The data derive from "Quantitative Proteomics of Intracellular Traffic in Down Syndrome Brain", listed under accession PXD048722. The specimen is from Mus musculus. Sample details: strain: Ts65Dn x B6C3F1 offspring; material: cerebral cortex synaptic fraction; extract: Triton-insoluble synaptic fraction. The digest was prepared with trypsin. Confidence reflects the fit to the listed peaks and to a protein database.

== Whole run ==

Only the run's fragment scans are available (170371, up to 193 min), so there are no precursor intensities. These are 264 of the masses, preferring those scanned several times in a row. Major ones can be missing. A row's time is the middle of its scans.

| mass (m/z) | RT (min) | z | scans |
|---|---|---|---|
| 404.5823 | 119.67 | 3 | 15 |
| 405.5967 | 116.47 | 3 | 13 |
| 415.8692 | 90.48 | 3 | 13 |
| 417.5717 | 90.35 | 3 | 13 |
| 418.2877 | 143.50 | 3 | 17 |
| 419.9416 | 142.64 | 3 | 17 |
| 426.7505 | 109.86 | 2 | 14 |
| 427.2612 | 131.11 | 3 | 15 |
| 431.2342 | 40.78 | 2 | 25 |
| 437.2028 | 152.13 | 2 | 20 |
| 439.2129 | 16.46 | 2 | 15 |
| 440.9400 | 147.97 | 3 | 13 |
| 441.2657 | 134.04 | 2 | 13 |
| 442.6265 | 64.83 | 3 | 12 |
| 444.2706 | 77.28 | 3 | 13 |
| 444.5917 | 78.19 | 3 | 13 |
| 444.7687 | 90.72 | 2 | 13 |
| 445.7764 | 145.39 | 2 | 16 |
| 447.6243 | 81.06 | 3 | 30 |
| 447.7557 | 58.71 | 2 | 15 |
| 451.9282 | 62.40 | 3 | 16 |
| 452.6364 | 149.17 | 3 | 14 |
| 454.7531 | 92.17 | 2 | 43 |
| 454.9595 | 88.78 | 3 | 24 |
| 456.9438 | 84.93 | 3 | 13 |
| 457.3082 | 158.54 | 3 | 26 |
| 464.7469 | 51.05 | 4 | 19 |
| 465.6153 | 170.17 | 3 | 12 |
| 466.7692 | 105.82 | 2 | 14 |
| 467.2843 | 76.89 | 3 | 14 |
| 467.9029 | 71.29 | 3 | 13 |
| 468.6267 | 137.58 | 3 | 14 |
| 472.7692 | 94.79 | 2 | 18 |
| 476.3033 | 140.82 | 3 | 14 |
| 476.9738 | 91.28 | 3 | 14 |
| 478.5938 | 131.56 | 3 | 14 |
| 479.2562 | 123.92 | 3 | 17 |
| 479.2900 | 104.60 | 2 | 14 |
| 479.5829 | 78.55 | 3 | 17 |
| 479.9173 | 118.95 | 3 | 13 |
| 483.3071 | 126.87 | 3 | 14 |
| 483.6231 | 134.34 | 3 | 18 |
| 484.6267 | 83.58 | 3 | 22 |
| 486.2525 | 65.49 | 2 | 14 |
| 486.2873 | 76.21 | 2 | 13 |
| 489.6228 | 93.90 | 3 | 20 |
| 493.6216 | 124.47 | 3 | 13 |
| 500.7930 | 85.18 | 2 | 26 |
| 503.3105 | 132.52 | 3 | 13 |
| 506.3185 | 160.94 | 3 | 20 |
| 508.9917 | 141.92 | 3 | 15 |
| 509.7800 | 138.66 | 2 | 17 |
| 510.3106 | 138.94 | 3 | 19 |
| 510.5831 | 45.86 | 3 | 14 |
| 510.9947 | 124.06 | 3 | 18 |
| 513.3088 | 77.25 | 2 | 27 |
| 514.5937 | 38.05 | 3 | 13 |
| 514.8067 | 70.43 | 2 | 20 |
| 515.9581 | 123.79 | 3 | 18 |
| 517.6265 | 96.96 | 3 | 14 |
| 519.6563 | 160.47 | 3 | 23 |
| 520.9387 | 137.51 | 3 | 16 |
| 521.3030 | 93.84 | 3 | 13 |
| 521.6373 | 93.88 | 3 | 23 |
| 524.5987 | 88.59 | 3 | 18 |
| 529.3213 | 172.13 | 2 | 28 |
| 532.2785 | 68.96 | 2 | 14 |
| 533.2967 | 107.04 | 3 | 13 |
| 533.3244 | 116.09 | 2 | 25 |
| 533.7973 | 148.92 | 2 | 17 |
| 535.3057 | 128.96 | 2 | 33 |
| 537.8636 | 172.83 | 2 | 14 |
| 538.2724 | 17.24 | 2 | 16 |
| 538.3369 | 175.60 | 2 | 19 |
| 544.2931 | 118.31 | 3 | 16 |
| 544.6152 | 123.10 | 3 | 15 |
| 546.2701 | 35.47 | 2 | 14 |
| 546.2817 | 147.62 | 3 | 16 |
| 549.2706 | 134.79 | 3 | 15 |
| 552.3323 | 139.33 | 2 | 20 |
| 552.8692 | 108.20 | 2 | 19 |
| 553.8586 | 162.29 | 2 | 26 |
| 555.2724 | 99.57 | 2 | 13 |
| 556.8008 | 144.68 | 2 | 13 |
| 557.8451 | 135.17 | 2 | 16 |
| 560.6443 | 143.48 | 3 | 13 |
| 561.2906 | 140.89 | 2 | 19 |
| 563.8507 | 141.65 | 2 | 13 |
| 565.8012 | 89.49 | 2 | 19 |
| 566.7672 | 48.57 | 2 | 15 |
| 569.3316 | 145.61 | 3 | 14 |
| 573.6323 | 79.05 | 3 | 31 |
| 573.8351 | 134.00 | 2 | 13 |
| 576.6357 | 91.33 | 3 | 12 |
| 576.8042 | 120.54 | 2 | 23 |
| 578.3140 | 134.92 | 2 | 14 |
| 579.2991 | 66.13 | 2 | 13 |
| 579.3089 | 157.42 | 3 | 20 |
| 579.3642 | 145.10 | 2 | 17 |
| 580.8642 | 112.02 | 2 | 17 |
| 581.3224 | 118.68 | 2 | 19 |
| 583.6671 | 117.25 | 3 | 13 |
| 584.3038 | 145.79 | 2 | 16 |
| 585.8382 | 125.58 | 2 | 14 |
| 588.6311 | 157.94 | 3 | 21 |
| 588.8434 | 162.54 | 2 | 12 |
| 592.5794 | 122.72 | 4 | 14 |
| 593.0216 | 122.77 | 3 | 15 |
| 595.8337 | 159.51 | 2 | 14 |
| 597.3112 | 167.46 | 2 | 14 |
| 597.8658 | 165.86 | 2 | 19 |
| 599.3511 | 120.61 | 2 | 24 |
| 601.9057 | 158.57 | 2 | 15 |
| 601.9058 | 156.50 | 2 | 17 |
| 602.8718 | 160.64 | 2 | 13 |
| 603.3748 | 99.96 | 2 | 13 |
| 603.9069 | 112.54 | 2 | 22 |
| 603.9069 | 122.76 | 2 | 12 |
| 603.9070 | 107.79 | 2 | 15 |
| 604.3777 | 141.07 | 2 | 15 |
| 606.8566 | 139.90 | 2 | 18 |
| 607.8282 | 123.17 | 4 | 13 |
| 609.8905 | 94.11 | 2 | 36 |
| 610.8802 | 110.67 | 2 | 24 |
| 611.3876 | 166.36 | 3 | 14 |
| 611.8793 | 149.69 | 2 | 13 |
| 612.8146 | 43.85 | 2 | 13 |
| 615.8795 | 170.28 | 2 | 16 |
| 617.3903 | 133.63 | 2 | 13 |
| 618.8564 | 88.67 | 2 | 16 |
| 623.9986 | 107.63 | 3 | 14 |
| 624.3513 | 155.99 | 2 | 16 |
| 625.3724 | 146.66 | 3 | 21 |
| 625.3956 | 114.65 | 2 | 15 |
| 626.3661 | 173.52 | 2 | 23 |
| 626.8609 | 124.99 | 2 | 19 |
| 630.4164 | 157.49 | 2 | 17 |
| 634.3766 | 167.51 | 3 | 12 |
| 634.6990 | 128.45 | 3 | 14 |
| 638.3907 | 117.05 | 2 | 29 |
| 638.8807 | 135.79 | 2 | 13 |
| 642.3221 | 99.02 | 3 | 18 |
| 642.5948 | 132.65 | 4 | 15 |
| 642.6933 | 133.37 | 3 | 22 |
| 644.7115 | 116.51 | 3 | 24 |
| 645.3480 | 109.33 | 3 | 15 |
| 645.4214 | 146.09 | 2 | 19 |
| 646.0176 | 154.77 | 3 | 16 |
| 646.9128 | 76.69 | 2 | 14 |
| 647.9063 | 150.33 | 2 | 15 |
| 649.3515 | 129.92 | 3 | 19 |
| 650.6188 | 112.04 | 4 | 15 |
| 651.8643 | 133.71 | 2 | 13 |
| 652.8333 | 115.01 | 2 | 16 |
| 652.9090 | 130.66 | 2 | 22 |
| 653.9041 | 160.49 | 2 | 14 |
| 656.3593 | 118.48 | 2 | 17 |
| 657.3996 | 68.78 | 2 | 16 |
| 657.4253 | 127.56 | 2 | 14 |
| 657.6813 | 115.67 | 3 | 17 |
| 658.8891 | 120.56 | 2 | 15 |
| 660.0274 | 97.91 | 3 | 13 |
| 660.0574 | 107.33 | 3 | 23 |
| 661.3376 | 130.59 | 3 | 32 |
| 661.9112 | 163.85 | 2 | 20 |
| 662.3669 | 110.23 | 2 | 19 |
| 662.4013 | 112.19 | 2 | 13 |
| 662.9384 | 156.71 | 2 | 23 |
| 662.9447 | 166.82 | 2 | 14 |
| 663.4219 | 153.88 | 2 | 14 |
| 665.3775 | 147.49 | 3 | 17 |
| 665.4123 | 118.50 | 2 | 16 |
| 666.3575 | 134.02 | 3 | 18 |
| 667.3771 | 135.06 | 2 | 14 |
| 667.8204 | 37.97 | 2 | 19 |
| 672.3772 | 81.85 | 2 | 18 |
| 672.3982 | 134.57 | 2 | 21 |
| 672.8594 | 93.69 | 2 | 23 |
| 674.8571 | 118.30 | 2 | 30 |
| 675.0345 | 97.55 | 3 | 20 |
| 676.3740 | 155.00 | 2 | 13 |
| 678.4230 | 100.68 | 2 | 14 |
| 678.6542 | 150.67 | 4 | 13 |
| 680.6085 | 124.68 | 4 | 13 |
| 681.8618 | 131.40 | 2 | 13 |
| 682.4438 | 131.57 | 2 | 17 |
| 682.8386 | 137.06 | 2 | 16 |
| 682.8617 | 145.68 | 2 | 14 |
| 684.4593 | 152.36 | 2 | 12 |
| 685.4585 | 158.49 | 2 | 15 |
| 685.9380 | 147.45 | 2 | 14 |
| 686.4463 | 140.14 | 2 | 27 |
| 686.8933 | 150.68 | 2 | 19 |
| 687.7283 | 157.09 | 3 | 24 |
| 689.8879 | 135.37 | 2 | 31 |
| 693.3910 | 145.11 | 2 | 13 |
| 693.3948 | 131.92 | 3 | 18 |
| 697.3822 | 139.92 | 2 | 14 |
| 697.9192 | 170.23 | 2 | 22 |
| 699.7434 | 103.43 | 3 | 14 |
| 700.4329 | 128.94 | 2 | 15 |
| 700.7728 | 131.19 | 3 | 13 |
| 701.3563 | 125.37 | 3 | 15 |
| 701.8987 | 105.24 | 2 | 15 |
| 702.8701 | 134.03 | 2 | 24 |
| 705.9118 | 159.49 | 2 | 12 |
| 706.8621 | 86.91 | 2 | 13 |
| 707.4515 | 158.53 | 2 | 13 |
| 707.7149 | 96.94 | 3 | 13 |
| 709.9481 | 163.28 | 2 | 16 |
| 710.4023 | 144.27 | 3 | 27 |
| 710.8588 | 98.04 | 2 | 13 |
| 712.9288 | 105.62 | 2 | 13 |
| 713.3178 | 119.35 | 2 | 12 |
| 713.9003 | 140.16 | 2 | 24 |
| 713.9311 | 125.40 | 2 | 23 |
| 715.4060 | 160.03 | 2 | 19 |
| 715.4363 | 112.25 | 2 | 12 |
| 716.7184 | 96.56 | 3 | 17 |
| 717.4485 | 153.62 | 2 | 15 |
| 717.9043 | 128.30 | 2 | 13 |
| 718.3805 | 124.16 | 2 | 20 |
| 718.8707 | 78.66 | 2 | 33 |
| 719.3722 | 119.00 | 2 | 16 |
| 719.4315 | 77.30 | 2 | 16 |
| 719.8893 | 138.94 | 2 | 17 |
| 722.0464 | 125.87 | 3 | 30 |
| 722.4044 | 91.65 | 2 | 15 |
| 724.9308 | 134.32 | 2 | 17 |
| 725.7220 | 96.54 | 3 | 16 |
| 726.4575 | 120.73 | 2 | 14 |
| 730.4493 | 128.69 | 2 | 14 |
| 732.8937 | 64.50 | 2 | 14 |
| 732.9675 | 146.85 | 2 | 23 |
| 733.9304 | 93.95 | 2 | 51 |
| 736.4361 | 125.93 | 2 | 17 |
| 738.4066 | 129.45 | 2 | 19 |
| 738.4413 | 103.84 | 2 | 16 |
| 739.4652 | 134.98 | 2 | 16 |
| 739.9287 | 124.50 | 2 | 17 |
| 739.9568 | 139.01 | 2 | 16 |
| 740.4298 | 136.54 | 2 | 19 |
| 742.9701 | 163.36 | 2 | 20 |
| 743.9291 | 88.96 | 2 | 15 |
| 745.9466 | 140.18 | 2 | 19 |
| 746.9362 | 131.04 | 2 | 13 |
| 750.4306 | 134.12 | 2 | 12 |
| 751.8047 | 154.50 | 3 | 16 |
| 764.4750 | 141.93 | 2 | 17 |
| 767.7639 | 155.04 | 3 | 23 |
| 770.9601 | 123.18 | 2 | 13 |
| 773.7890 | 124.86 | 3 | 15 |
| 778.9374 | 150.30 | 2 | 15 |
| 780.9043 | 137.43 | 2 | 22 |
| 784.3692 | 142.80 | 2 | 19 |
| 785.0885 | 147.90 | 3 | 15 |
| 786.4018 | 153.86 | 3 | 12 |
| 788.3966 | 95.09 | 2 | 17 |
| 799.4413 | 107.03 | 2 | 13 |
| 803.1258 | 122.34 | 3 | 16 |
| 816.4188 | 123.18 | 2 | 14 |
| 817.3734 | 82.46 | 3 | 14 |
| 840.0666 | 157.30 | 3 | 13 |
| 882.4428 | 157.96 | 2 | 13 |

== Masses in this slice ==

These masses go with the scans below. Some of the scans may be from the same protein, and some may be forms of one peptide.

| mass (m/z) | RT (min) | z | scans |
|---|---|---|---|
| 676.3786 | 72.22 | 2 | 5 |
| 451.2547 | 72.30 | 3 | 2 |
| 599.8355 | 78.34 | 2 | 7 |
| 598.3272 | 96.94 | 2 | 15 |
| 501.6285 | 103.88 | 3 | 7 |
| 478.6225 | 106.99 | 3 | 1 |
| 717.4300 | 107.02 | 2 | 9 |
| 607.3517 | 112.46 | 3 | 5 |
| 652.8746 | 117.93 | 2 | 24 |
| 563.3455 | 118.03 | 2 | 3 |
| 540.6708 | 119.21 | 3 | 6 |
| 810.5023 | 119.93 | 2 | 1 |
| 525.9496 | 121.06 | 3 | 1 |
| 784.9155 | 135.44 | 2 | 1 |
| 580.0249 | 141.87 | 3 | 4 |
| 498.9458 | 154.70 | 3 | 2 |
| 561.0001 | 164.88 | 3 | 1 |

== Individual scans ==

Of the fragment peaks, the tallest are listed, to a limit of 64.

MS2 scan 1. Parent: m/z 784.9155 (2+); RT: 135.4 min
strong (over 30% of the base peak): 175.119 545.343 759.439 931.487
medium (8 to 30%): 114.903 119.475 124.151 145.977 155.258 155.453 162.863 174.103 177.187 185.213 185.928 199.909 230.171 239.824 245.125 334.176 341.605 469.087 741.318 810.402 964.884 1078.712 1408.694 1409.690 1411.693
Annotated peaks:
  175.119 y1
  245.125 y2-NH3
  545.343 y5
  759.439 y7
  810.402 b5
  931.487 y9
Proposed peptide: [TMTpro]-FADGDVDAVLSR
Confidence in the match: 90%

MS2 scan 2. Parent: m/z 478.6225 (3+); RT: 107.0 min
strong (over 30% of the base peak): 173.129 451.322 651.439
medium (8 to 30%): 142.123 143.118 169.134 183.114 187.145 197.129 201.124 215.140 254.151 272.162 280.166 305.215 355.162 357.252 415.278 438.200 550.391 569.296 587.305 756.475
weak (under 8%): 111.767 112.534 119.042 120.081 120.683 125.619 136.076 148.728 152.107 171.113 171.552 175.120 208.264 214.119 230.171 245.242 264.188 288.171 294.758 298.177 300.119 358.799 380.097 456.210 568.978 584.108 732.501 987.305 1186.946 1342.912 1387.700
Annotated peaks:
  143.118 GI-CO internal
  171.113 GI internal
  173.129 IS-CO internal
  183.114 IS-H2O internal
  187.145 a2
  197.129 b2-H2O
  201.124 IS internal
  215.140 b2
  254.151 b3-H2O
  272.162 b3
  280.166 PVT-H2O internal
  298.177 PVT internal
  300.119 SDP internal
  305.215 intact tag
  415.278 y5-H2O++
  451.322 y1
  550.391 y2
  569.296 b6-H2O
  587.305 b6
  651.439 y3
  732.501 y4-H2O
Proposed peptide: LTGISDPVTVK[TMTpro]
Confidence in the match: 99%

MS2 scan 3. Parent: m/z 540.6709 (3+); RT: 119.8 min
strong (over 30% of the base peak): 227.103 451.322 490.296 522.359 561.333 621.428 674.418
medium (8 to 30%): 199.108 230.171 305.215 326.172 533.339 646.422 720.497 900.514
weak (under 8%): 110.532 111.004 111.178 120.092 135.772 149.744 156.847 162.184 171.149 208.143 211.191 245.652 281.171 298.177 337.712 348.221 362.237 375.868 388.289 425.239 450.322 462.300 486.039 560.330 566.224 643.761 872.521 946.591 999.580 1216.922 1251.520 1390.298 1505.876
Annotated peaks:
  199.108 PE-CO internal
  227.103 PE internal
  305.215 intact tag
  326.172 PEV internal
  362.237 b1
  425.239 PEVV internal
  451.322 y1
  462.300 a2
  490.296 b2
  522.359 y2
  533.339 a3
  561.333 b3
  621.428 y3
  646.422 a4
  674.418 b4
  720.497 y4
  872.521 a6
  900.514 b6
  946.591 y6
  999.580 b7
Proposed peptide: [TMTpro]-GQALPEVVAK[TMTpro]
Confidence in the match: 99%

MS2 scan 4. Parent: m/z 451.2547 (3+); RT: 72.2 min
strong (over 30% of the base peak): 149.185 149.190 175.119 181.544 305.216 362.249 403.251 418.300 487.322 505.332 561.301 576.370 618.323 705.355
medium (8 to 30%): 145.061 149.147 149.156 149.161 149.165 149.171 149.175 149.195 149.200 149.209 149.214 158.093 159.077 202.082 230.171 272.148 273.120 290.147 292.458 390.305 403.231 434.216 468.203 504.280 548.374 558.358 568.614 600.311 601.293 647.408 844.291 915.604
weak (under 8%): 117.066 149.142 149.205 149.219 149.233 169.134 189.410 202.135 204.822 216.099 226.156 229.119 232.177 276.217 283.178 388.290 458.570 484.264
Annotated peaks:
  117.066 SG-CO internal
  145.061 SG internal
  158.093 y1-NH3
  159.077 SA internal
  175.119 y1
  202.082 SGG internal
  216.099 ASG internal
  229.119 LD internal
  272.148 y5-H2O++
  273.120 y2-NH3
  290.147 y2
  305.216 intact tag
  390.305 a1
  403.231 y3
  418.300 b1
  487.322 b2-H2O
  504.280 y4
  505.332 b2
  548.374 a3
  558.358 b3-H2O
  561.301 y5
  576.370 b3
  600.311 y6-H2O
  601.293 y6-NH3
  618.323 y6
  647.408 b4
  705.355 y7
Proposed peptide: [TMTpro]-LSAASGGTLDR
Confidence in the match: 99%

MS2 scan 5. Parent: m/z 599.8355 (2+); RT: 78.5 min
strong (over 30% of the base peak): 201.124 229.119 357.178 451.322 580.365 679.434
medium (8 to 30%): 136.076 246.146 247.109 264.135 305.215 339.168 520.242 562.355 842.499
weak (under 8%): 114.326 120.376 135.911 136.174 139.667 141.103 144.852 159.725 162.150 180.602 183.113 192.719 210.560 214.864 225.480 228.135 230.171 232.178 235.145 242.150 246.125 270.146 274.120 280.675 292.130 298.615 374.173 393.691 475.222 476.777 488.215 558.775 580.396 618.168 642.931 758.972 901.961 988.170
Annotated peaks:
  136.076 immonium Y
  201.124 a2
  229.119 b2
  242.150 LQ internal
  264.135 QY-CO internal
  292.130 QY internal
  305.215 intact tag
  339.168 b3-H2O
  357.178 b3
  451.322 y1
  476.777 y5-H2O++
  520.242 b4
  562.355 y2-H2O
  580.365 y2
  679.434 y3
  842.499 y4
Proposed peptide: DLQYVEK[TMTpro]
Confidence in the match: 95%

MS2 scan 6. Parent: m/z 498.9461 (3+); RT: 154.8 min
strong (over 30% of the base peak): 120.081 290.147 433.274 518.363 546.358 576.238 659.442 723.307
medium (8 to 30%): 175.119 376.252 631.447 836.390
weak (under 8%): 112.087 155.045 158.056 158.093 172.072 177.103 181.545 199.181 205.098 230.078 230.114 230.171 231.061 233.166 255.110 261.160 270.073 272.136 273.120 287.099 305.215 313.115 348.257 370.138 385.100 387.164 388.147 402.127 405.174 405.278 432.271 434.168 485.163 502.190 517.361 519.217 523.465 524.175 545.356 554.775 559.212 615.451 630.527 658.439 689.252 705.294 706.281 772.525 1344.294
Annotated peaks:
  112.087 immonium R-NH3
  120.081 immonium F
  158.093 y1-NH3
  172.072 GN internal
  175.119 y1
  177.103 FG-CO internal
  205.098 FG internal
  230.078 ND internal
  231.061 DD internal
  233.166 LF-CO internal
  261.160 LF internal
  272.136 y2-H2O
  273.120 y2-NH3
  287.099 GND internal
  290.147 y2
  305.215 intact tag
  348.257 a1
  376.252 b1
  387.164 y3-H2O
  388.147 y3-NH3
  402.127 GNDD internal
  405.174 y3
  405.278 a2
  433.274 b2
  434.168 FGND internal
  502.190 y4-NH3
  518.363 a3
  519.217 y4
  546.358 b3
  559.212 y5-NH3
  576.238 y5
  631.447 a4
  659.442 b4
  705.294 y6-H2O
  706.281 y6-NH3
  723.307 y6
  772.525 b5
  836.390 y7
Proposed peptide: [TMTpro]-AGLILFGNDDR
Confidence in the match: 99%

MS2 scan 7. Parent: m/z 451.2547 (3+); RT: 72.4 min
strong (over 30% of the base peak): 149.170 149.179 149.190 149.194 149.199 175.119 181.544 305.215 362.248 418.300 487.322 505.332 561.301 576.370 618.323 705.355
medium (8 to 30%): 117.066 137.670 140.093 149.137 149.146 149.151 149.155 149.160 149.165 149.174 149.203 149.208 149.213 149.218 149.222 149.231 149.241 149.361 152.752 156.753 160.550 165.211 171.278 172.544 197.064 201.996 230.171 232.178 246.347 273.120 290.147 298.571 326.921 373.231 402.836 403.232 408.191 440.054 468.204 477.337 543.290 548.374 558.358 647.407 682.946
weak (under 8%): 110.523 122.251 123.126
Same precursor as scan 4 and at about the same time. Shared peaks include that scan's b3, b4, y1, y2, y3, y5, y6 and y7.
Annotated peaks:
  175.119 y1
  273.120 y2-NH3
  290.147 y2
  305.215 intact tag
  403.232 y3
  418.300 b1
  477.337 a2
  487.322 b2-H2O
  505.332 b2
  543.290 y5-H2O
  548.374 a3
  558.358 b3-H2O
  561.301 y5
  576.370 b3
  618.323 y6
  647.407 b4
  705.355 y7
Proposed peptide: [TMTpro]-LSAASGGTLDR
Confidence in the match: 99%

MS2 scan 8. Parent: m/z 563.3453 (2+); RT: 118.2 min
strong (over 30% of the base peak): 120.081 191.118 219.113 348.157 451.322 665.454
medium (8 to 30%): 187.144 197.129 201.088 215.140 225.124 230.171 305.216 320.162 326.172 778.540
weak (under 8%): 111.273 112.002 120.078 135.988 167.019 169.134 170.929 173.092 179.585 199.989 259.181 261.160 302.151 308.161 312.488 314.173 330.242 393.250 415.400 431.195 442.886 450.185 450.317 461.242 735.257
Annotated peaks:
  120.081 immonium F
  173.092 AE-CO internal
  187.144 LT-CO internal
  191.118 a2
  197.129 LT-H2O internal
  201.088 AE internal
  215.140 LT internal
  219.113 b2
  305.216 intact tag
  314.173 AEL internal
  320.162 a3
  348.157 b3
  451.322 y1
  461.242 b4
  665.454 y3
  778.540 y4
Proposed peptide: FAELTLK[TMTpro]
Confidence in the match: 75%

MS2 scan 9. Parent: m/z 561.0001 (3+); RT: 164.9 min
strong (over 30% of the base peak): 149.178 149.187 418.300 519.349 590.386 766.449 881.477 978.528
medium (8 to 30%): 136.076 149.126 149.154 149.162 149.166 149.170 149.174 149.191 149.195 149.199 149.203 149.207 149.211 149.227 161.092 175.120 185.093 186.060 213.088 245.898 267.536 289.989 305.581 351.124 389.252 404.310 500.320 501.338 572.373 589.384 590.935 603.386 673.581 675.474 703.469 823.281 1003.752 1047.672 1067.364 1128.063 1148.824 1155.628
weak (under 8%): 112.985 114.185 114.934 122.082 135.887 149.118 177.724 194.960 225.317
Annotated peaks:
  136.076 immonium Y
  175.120 y1
  185.093 PD-CO internal
  213.088 PD internal
  389.252 y3
  418.300 b1
  501.338 b2-H2O
  519.349 b2
  572.373 b3-H2O
  590.386 b3
  603.386 y5
  675.474 a4
  703.469 b4
  766.449 y6
  881.477 y7
  978.528 y8
Proposed peptide: [TMTpro]-LTALPDYTLTLR
Confidence in the match: 99%

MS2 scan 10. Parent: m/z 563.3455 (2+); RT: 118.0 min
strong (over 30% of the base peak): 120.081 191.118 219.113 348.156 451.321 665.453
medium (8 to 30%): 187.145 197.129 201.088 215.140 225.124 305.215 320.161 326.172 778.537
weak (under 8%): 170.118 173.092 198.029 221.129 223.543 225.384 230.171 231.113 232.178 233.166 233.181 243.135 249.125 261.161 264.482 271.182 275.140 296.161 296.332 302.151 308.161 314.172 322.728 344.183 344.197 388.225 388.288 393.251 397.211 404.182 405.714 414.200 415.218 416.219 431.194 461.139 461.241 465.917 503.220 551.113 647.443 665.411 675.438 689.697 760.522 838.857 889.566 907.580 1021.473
Annotated peaks:
  120.081 immonium F
  173.092 AE-CO internal
  187.145 LT-CO internal
  191.118 a2
  197.129 LT-H2O internal
  201.088 AE internal
  215.140 LT internal
  219.113 b2
  225.124 EL-H2O internal
  243.135 EL internal
  296.161 AEL-H2O internal
  305.215 intact tag
  314.172 AEL internal
  320.161 a3
  326.172 ELT-H2O internal
  344.183 ELT internal
  348.156 b3
  415.218 AELT internal
  451.321 y1
  461.241 b4
  647.443 y3-H2O
  665.453 y3
  760.522 y4-H2O
  778.537 y4
  889.566 y5-H2O
  907.580 y5
Proposed peptide: FAELTLK[TMTpro]
Confidence in the match: 80%

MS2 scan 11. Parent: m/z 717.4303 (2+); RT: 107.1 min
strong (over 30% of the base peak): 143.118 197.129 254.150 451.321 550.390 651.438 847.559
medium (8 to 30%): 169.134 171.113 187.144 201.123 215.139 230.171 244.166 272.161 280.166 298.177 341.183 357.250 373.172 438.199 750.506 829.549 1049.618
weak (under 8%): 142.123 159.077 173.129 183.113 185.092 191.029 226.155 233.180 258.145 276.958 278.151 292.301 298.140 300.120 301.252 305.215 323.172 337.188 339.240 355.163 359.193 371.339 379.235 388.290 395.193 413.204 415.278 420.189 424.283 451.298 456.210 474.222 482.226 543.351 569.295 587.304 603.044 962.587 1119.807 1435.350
The same neutral mass as scan 2, in a different charge state and at about the same time. Shared peaks include that scan's b2, b3, b6, y1, y2 and y3.
Annotated peaks:
  143.118 GI-CO internal
  159.077 TG internal
  171.113 GI internal
  173.129 IS-CO internal
  183.113 IS-H2O internal
  187.144 a2
  197.129 b2-H2O
  201.123 IS internal
  215.139 b2
  244.166 a3
  254.150 b3-H2O
  258.145 GIS internal
  272.161 b3
  280.166 PVT-H2O internal
  298.177 PVT internal
  300.120 SDP internal
  305.215 intact tag
  359.193 TGIS internal
  373.172 GISD internal
  413.204 ISDP internal
  415.278 y5-H2O++
  424.283 y5++
  451.321 y1
  550.390 y2
  569.295 b6-H2O
  587.304 b6
  651.438 y3
  750.506 y4
  829.549 y5-H2O
  847.559 y5
  962.587 y6
  1049.618 y7
Proposed peptide: LTGISDPVTVK[TMTpro]
Confidence in the match: 99%

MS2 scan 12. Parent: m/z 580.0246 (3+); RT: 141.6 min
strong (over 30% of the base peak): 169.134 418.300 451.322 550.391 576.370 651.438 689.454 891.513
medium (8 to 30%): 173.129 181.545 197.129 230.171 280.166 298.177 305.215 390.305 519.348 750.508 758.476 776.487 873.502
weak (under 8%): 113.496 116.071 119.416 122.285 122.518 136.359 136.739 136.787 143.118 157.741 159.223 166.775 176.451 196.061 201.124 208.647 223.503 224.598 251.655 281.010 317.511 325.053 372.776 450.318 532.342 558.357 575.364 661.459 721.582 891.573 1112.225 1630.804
Against scan 11, the neutral mass is about 304.21 Da heavier. The peaks in common include that scan's y1, y2, y3 and y4. Moved by the same mass: that scan's b2 to 519.348, b3 to 576.370, b6 to 891.513.
Annotated peaks:
  169.134 PV-CO internal
  173.129 IS-CO internal
  197.129 PV internal
  201.124 IS internal
  280.166 PVT-H2O internal
  298.177 PVT internal
  305.215 intact tag
  390.305 a1
  418.300 b1
  451.322 y1
  519.348 b2
  550.391 y2
  558.357 b3-H2O
  576.370 b3
  651.438 y3
  661.459 a4
  689.454 b4
  750.508 y4
  758.476 b5-H2O
  776.487 b5
  873.502 b6-H2O
  891.513 b6
Proposed peptide: [TMTpro]-LTGISDPVTVK[TMTpro]
Confidence in the match: 99%

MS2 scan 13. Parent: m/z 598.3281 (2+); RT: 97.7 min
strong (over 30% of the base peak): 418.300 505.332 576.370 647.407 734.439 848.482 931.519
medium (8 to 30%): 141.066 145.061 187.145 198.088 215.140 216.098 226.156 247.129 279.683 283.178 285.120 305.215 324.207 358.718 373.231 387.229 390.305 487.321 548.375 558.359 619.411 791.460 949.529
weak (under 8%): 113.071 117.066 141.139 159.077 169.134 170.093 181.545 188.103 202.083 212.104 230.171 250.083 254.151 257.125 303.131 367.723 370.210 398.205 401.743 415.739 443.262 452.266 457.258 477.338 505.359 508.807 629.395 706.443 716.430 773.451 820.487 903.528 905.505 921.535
Relative to scan 4, this peptide measures about 156.10 Da lighter. Shared peaks include scan 4's b1, b2, b3 and b4. Shifted by that mass: scan 4's y3 to 247.129 (y2 here).
Annotated peaks:
  117.066 SG-CO internal
  141.066 SA-H2O internal
  145.061 SG internal
  159.077 SA internal
  187.145 TL-CO internal
  198.088 ASG-H2O internal
  202.083 SGG internal
  215.140 TL internal
  216.098 ASG internal
  247.129 y2
  303.131 SGGT internal
  305.215 intact tag
  390.305 a1
  418.300 b1
  477.338 a2
  487.321 b2-H2O
  505.332 b2
  548.375 a3
  558.359 b3-H2O
  576.370 b3
  619.411 a4
  629.395 b4-H2O
  647.407 b4
  706.443 a5
  716.430 b5-H2O
  734.439 b5
  773.451 b6-H2O
  791.460 b6
  820.487 a7
  848.482 b7
  921.535 a8
  931.519 b8-H2O
  949.529 b8
Proposed peptide: [TMTpro]-LSAASGGTLD
Confidence in the match: 99%

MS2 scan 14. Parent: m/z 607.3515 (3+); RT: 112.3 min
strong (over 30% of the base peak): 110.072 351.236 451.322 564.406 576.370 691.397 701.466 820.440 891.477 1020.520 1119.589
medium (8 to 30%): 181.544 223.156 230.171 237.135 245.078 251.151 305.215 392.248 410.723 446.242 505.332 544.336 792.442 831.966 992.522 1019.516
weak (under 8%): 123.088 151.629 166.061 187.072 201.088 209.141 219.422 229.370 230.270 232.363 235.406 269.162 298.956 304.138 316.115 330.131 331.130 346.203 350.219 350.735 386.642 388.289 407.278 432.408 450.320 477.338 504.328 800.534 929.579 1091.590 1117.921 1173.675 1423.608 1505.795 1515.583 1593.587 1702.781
Annotated peaks:
  110.072 immonium H
  187.072 AD internal
  201.088 EA internal
  209.141 VH-CO internal
  223.156 HL-CO internal
  237.135 VH internal
  245.078 DE internal
  251.151 HL internal
  305.215 intact tag
  316.115 ADE internal
  330.131 EAE internal
  350.219 VHL internal
  351.236 y3++
  392.248 b1
  451.322 y1
  477.338 a2
  505.332 b2
  564.406 y2
  576.370 b3
  691.397 b4
  701.466 y3
  792.442 a5
  800.534 y4
  820.440 b5
  891.477 b6
  929.579 y5
  992.522 a7
  1020.520 b7
  1091.590 a8
  1119.589 b8
Proposed peptide: [TMTpro]-SLADEAEVHLK[TMTpro]
Confidence in the match: 99%

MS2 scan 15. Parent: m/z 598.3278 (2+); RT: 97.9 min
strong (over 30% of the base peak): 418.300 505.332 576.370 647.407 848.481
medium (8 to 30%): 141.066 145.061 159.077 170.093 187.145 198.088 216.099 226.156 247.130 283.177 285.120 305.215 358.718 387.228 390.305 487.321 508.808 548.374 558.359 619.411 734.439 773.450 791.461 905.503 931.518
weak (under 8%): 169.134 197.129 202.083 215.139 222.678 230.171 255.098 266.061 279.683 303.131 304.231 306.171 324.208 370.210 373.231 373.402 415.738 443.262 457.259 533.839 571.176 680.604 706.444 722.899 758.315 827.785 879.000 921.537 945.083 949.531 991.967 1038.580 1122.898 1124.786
The same precursor as scan 13 and at about the same time. Shared peaks include scan 13's b2, b3, b4, b5, b6, b7, b8 and y2.
Annotated peaks:
  141.066 SA-H2O internal
  145.061 SG internal
  159.077 SA internal
  187.145 TL-CO internal
  197.129 TL-H2O internal
  198.088 ASG-H2O internal
  202.083 SGG internal
  215.139 TL internal
  216.099 ASG internal
  247.130 y2
  303.131 SGGT internal
  305.215 intact tag
  390.305 a1
  418.300 b1
  487.321 b2-H2O
  505.332 b2
  548.374 a3
  558.359 b3-H2O
  576.370 b3
  619.411 a4
  647.407 b4
  706.444 a5
  734.439 b5
  773.450 b6-H2O
  791.461 b6
  848.481 b7
  921.537 a8
  931.518 b8-H2O
  949.531 b8
Proposed peptide: [TMTpro]-LSAASGGTLD
Confidence in the match: 99%

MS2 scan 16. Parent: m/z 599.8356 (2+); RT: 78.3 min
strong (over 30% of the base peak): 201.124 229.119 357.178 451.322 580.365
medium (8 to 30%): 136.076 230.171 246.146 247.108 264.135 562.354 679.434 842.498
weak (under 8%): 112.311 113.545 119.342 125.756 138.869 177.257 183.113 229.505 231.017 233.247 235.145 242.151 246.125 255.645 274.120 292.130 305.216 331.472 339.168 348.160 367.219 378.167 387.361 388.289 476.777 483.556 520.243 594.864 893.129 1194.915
Same precursor as scan 5 and at about the same time. The peaks in common include that scan's b2, b3, b4, y1, y2, y3 and y4.
Annotated peaks:
  136.076 immonium Y
  201.124 a2
  229.119 b2
  242.151 LQ internal
  264.135 QY-CO internal
  292.130 QY internal
  305.216 intact tag
  339.168 b3-H2O
  357.178 b3
  451.322 y1
  476.777 y5-H2O++
  520.243 b4
  562.354 y2-H2O
  580.365 y2
  679.434 y3
  842.498 y4
Proposed peptide: DLQYVEK[TMTpro]
Confidence in the match: 98%

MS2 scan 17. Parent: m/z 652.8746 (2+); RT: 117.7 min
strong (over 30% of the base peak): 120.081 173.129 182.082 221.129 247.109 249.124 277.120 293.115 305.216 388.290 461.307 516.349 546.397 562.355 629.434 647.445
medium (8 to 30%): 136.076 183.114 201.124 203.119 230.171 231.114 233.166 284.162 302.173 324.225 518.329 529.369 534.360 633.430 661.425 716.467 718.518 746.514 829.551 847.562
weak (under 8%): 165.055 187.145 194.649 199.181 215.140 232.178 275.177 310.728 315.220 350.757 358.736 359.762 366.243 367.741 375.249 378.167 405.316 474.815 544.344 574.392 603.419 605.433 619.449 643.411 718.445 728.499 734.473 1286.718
Annotated peaks:
  120.081 immonium F
  136.076 immonium Y
  182.082 y1
  284.162 TVT-H2O internal
  293.115 y2-H2O
  302.173 TVT internal
  305.216 intact tag
  378.167 TFE internal
  529.369 b2-NH3
  546.397 b2
  619.449 a3
  629.434 b3-H2O
  633.430 K[TMTpro]TV internal
  647.445 b3
  718.518 a4
  728.499 b4-H2O
  734.473 K[TMTpro]TVT internal
  746.514 b4
  829.551 b5-H2O
  847.562 b5
Proposed peptide: IK[TMTpro]TVTFEY
Confidence in the match: 98%

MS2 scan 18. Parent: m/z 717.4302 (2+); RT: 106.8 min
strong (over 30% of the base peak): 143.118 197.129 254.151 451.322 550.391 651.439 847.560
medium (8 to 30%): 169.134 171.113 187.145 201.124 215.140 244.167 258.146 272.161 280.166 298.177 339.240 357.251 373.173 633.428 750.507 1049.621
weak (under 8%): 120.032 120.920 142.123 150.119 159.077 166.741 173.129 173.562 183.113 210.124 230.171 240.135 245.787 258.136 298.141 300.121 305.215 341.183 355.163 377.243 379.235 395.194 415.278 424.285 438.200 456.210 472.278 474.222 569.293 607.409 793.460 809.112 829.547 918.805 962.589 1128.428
Same neutral mass as scan 2, in a different charge state and at about the same time. The peaks in common include scan 2's b2, b3, y1, y2 and y3.
Annotated peaks:
  143.118 GI-CO internal
  159.077 TG internal
  171.113 GI internal
  173.129 IS-CO internal
  183.113 IS-H2O internal
  187.145 a2
  197.129 b2-H2O
  201.124 IS internal
  215.140 b2
  240.135 GIS-H2O internal
  244.167 a3
  254.151 b3-H2O
  258.146 GIS internal
  272.161 b3
  280.166 PVT-H2O internal
  298.177 PVT internal
  300.121 SDP internal
  305.215 intact tag
  373.173 GISD internal
  415.278 y5-H2O++
  424.285 y5++
  451.322 y1
  472.278 b5
  550.391 y2
  569.293 b6-H2O
  633.428 y3-H2O
  651.439 y3
  750.507 y4
  829.547 y5-H2O
  847.560 y5
  962.589 y6
  1049.621 y7
Proposed peptide: LTGISDPVTVK[TMTpro]
Confidence in the match: 99%

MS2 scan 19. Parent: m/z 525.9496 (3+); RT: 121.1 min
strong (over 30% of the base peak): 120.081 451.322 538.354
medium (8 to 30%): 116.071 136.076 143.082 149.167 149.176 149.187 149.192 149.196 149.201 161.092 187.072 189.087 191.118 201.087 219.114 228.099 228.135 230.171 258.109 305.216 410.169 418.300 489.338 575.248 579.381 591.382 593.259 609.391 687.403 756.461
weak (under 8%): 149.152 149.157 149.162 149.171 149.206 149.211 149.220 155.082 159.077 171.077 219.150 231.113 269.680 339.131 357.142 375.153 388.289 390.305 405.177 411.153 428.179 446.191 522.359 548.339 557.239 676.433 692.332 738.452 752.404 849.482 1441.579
Annotated peaks:
  120.081 immonium F
  159.077 TG internal
  161.092 a2
  171.077 b2-H2O
  187.072 GE internal
  189.087 b2
  191.118 AF-CO internal
  201.087 EA internal
  219.114 AF internal
  228.099 b3-H2O
  228.135 VQ internal
  258.109 GEA internal
  269.680 y2++
  305.216 intact tag
  357.142 b4-H2O
  375.153 b4
  405.177 GEAF internal
  428.179 b5-H2O
  446.191 b5
  451.322 y1
  538.354 y2
  575.248 b6-H2O
  591.382 y3-H2O
  593.259 b6
  609.391 y3
  692.332 b7
  738.452 y4-H2O
  756.461 y4
Proposed peptide: STGEAFVQFASK[TMTpro]
Confidence in the match: 99%

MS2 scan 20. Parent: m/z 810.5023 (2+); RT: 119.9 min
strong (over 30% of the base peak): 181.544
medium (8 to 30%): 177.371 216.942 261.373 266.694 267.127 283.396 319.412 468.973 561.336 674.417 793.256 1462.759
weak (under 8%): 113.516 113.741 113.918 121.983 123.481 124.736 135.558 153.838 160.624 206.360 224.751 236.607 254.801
Annotated peaks:
  561.336 b3
  674.417 b4
Proposed peptide: [TMTpro]-GQALPEVVAK[TMTpro]
Confidence in the match: 60%

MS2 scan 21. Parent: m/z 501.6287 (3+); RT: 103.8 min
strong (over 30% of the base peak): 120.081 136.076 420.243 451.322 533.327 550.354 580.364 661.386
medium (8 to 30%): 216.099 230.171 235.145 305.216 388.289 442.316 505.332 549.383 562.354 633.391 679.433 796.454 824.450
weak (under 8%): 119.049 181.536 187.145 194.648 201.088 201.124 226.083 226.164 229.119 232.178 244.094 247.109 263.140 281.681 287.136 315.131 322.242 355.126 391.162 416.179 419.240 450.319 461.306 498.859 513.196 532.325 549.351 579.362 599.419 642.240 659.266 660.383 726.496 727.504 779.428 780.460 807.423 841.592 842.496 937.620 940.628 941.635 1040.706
Compared with scan 16, this peptide measures about 304.21 Da heavier. Recurring here: that scan's y1, y2, y3 and y4. Moved by the same mass: scan 16's b2 to 533.327, b3 to 661.386, b4 to 824.450.
Annotated peaks:
  136.076 immonium Y
  201.124 VE-CO internal
  226.164 y1++
  229.119 VE internal
  235.145 YV-CO internal
  263.140 YV internal
  281.681 y2-H2O++
  305.216 intact tag
  420.243 b1
  451.322 y1
  505.332 a2
  533.327 b2
  562.354 y2-H2O
  580.364 y2
  633.391 a3
  661.386 b3
  679.433 y3
  796.454 a4
  807.423 b4-NH3
  824.450 b4
  842.496 y4
Proposed peptide: [TMTpro]-DLQYVEK[TMTpro]
Confidence in the match: 99%

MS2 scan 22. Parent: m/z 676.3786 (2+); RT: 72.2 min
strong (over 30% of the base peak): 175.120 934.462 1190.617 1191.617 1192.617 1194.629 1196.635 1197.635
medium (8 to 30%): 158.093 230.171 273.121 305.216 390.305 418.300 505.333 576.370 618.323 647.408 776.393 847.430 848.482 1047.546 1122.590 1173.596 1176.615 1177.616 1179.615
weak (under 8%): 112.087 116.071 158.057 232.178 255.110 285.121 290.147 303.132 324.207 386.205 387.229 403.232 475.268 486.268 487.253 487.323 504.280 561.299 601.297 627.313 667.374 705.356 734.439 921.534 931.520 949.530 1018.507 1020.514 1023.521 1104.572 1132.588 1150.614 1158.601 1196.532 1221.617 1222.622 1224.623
Same neutral mass as scan 4, in a different charge state and at about the same time. Shared peaks include that scan's b4, y1, y2, y3, y4, y5, y6 and y7.
Annotated peaks:
  112.087 immonium R-NH3
  158.093 y1-NH3
  175.120 y1
  273.121 y2-NH3
  290.147 y2
  303.132 SGGT internal
  305.216 intact tag
  386.205 y3-NH3
  390.305 a1
  403.232 y3
  418.300 b1
  486.268 y4-H2O
  487.253 y4-NH3
  487.323 b2-H2O
  504.280 y4
  505.333 b2
  561.299 y5
  576.370 b3
  601.297 y6-NH3
  618.323 y6
  647.408 b4
  667.374 precursor-H2O++
  705.356 y7
  734.439 b5
  776.393 y8
  847.430 y9
  848.482 b7
  921.534 a8
  931.520 b8-H2O
  934.462 y10
  949.530 b8
Proposed peptide: [TMTpro]-LSAASGGTLDR
Confidence in the match: 99%

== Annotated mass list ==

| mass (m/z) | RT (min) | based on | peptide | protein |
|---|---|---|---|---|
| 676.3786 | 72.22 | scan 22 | [TMTpro]-LSAASGGTLDR | Olfm1 |
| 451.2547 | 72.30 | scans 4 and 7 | [TMTpro]-LSAASGGTLDR | Olfm1 |
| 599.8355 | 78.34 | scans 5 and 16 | DLQYVEK[TMTpro] | Olfm1 |
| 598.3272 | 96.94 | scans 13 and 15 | [TMTpro]-LSAASGGTLD | Olfm1 |
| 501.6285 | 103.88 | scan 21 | [TMTpro]-DLQYVEK[TMTpro] | Olfm1 |
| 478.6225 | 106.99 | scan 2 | LTGISDPVTVK[TMTpro] | Olfm1 |
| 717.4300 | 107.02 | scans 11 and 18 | LTGISDPVTVK[TMTpro] | Olfm1 |
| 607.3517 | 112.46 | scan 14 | [TMTpro]-SLADEAEVHLK[TMTpro] | Gas7 |
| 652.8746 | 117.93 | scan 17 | IK[TMTpro]TVTFEY | Aldh1l1 |
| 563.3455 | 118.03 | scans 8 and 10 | FAELTLK[TMTpro] (uncertain) | Aldh1l1, if the peptide is right |
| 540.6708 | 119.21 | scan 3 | [TMTpro]-GQALPEVVAK[TMTpro] | Aldh1l1 |
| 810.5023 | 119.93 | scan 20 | [TMTpro]-GQALPEVVAK[TMTpro] (uncertain) | Aldh1l1, if the peptide is right |
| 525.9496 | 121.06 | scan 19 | STGEAFVQFASK[TMTpro] | Hnrnph3 |
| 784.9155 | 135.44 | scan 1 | [TMTpro]-FADGDVDAVLSR | Aldh1l1 |
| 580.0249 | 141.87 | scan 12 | [TMTpro]-LTGISDPVTVK[TMTpro] | Olfm1 |
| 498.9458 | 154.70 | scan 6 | [TMTpro]-AGLILFGNDDR | Aldh1l1 |
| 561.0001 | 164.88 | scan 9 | [TMTpro]-LTALPDYTLTLR | Nlgn3 |

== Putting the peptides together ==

- Scans 1, 3, 6 and 17: 4 peptides of Cytosolic 10-formyltetrahydrofolate dehydrogenase (Aldh1l1, Q8R0Y6). These scans cover residues 63-72, 275-285, 815-826 and 895-902 of its 902 residues. Scans 8, 10 and 20 may belong here too.
- Scans 2, 4, 5, 7, 11, 12, 13, 15, 16, 18, 21 and 22: 4 peptides of Noelin (Olfm1, O88998). These scans cover residues 37-47, 118-124 and 230-240 of its 485 residues.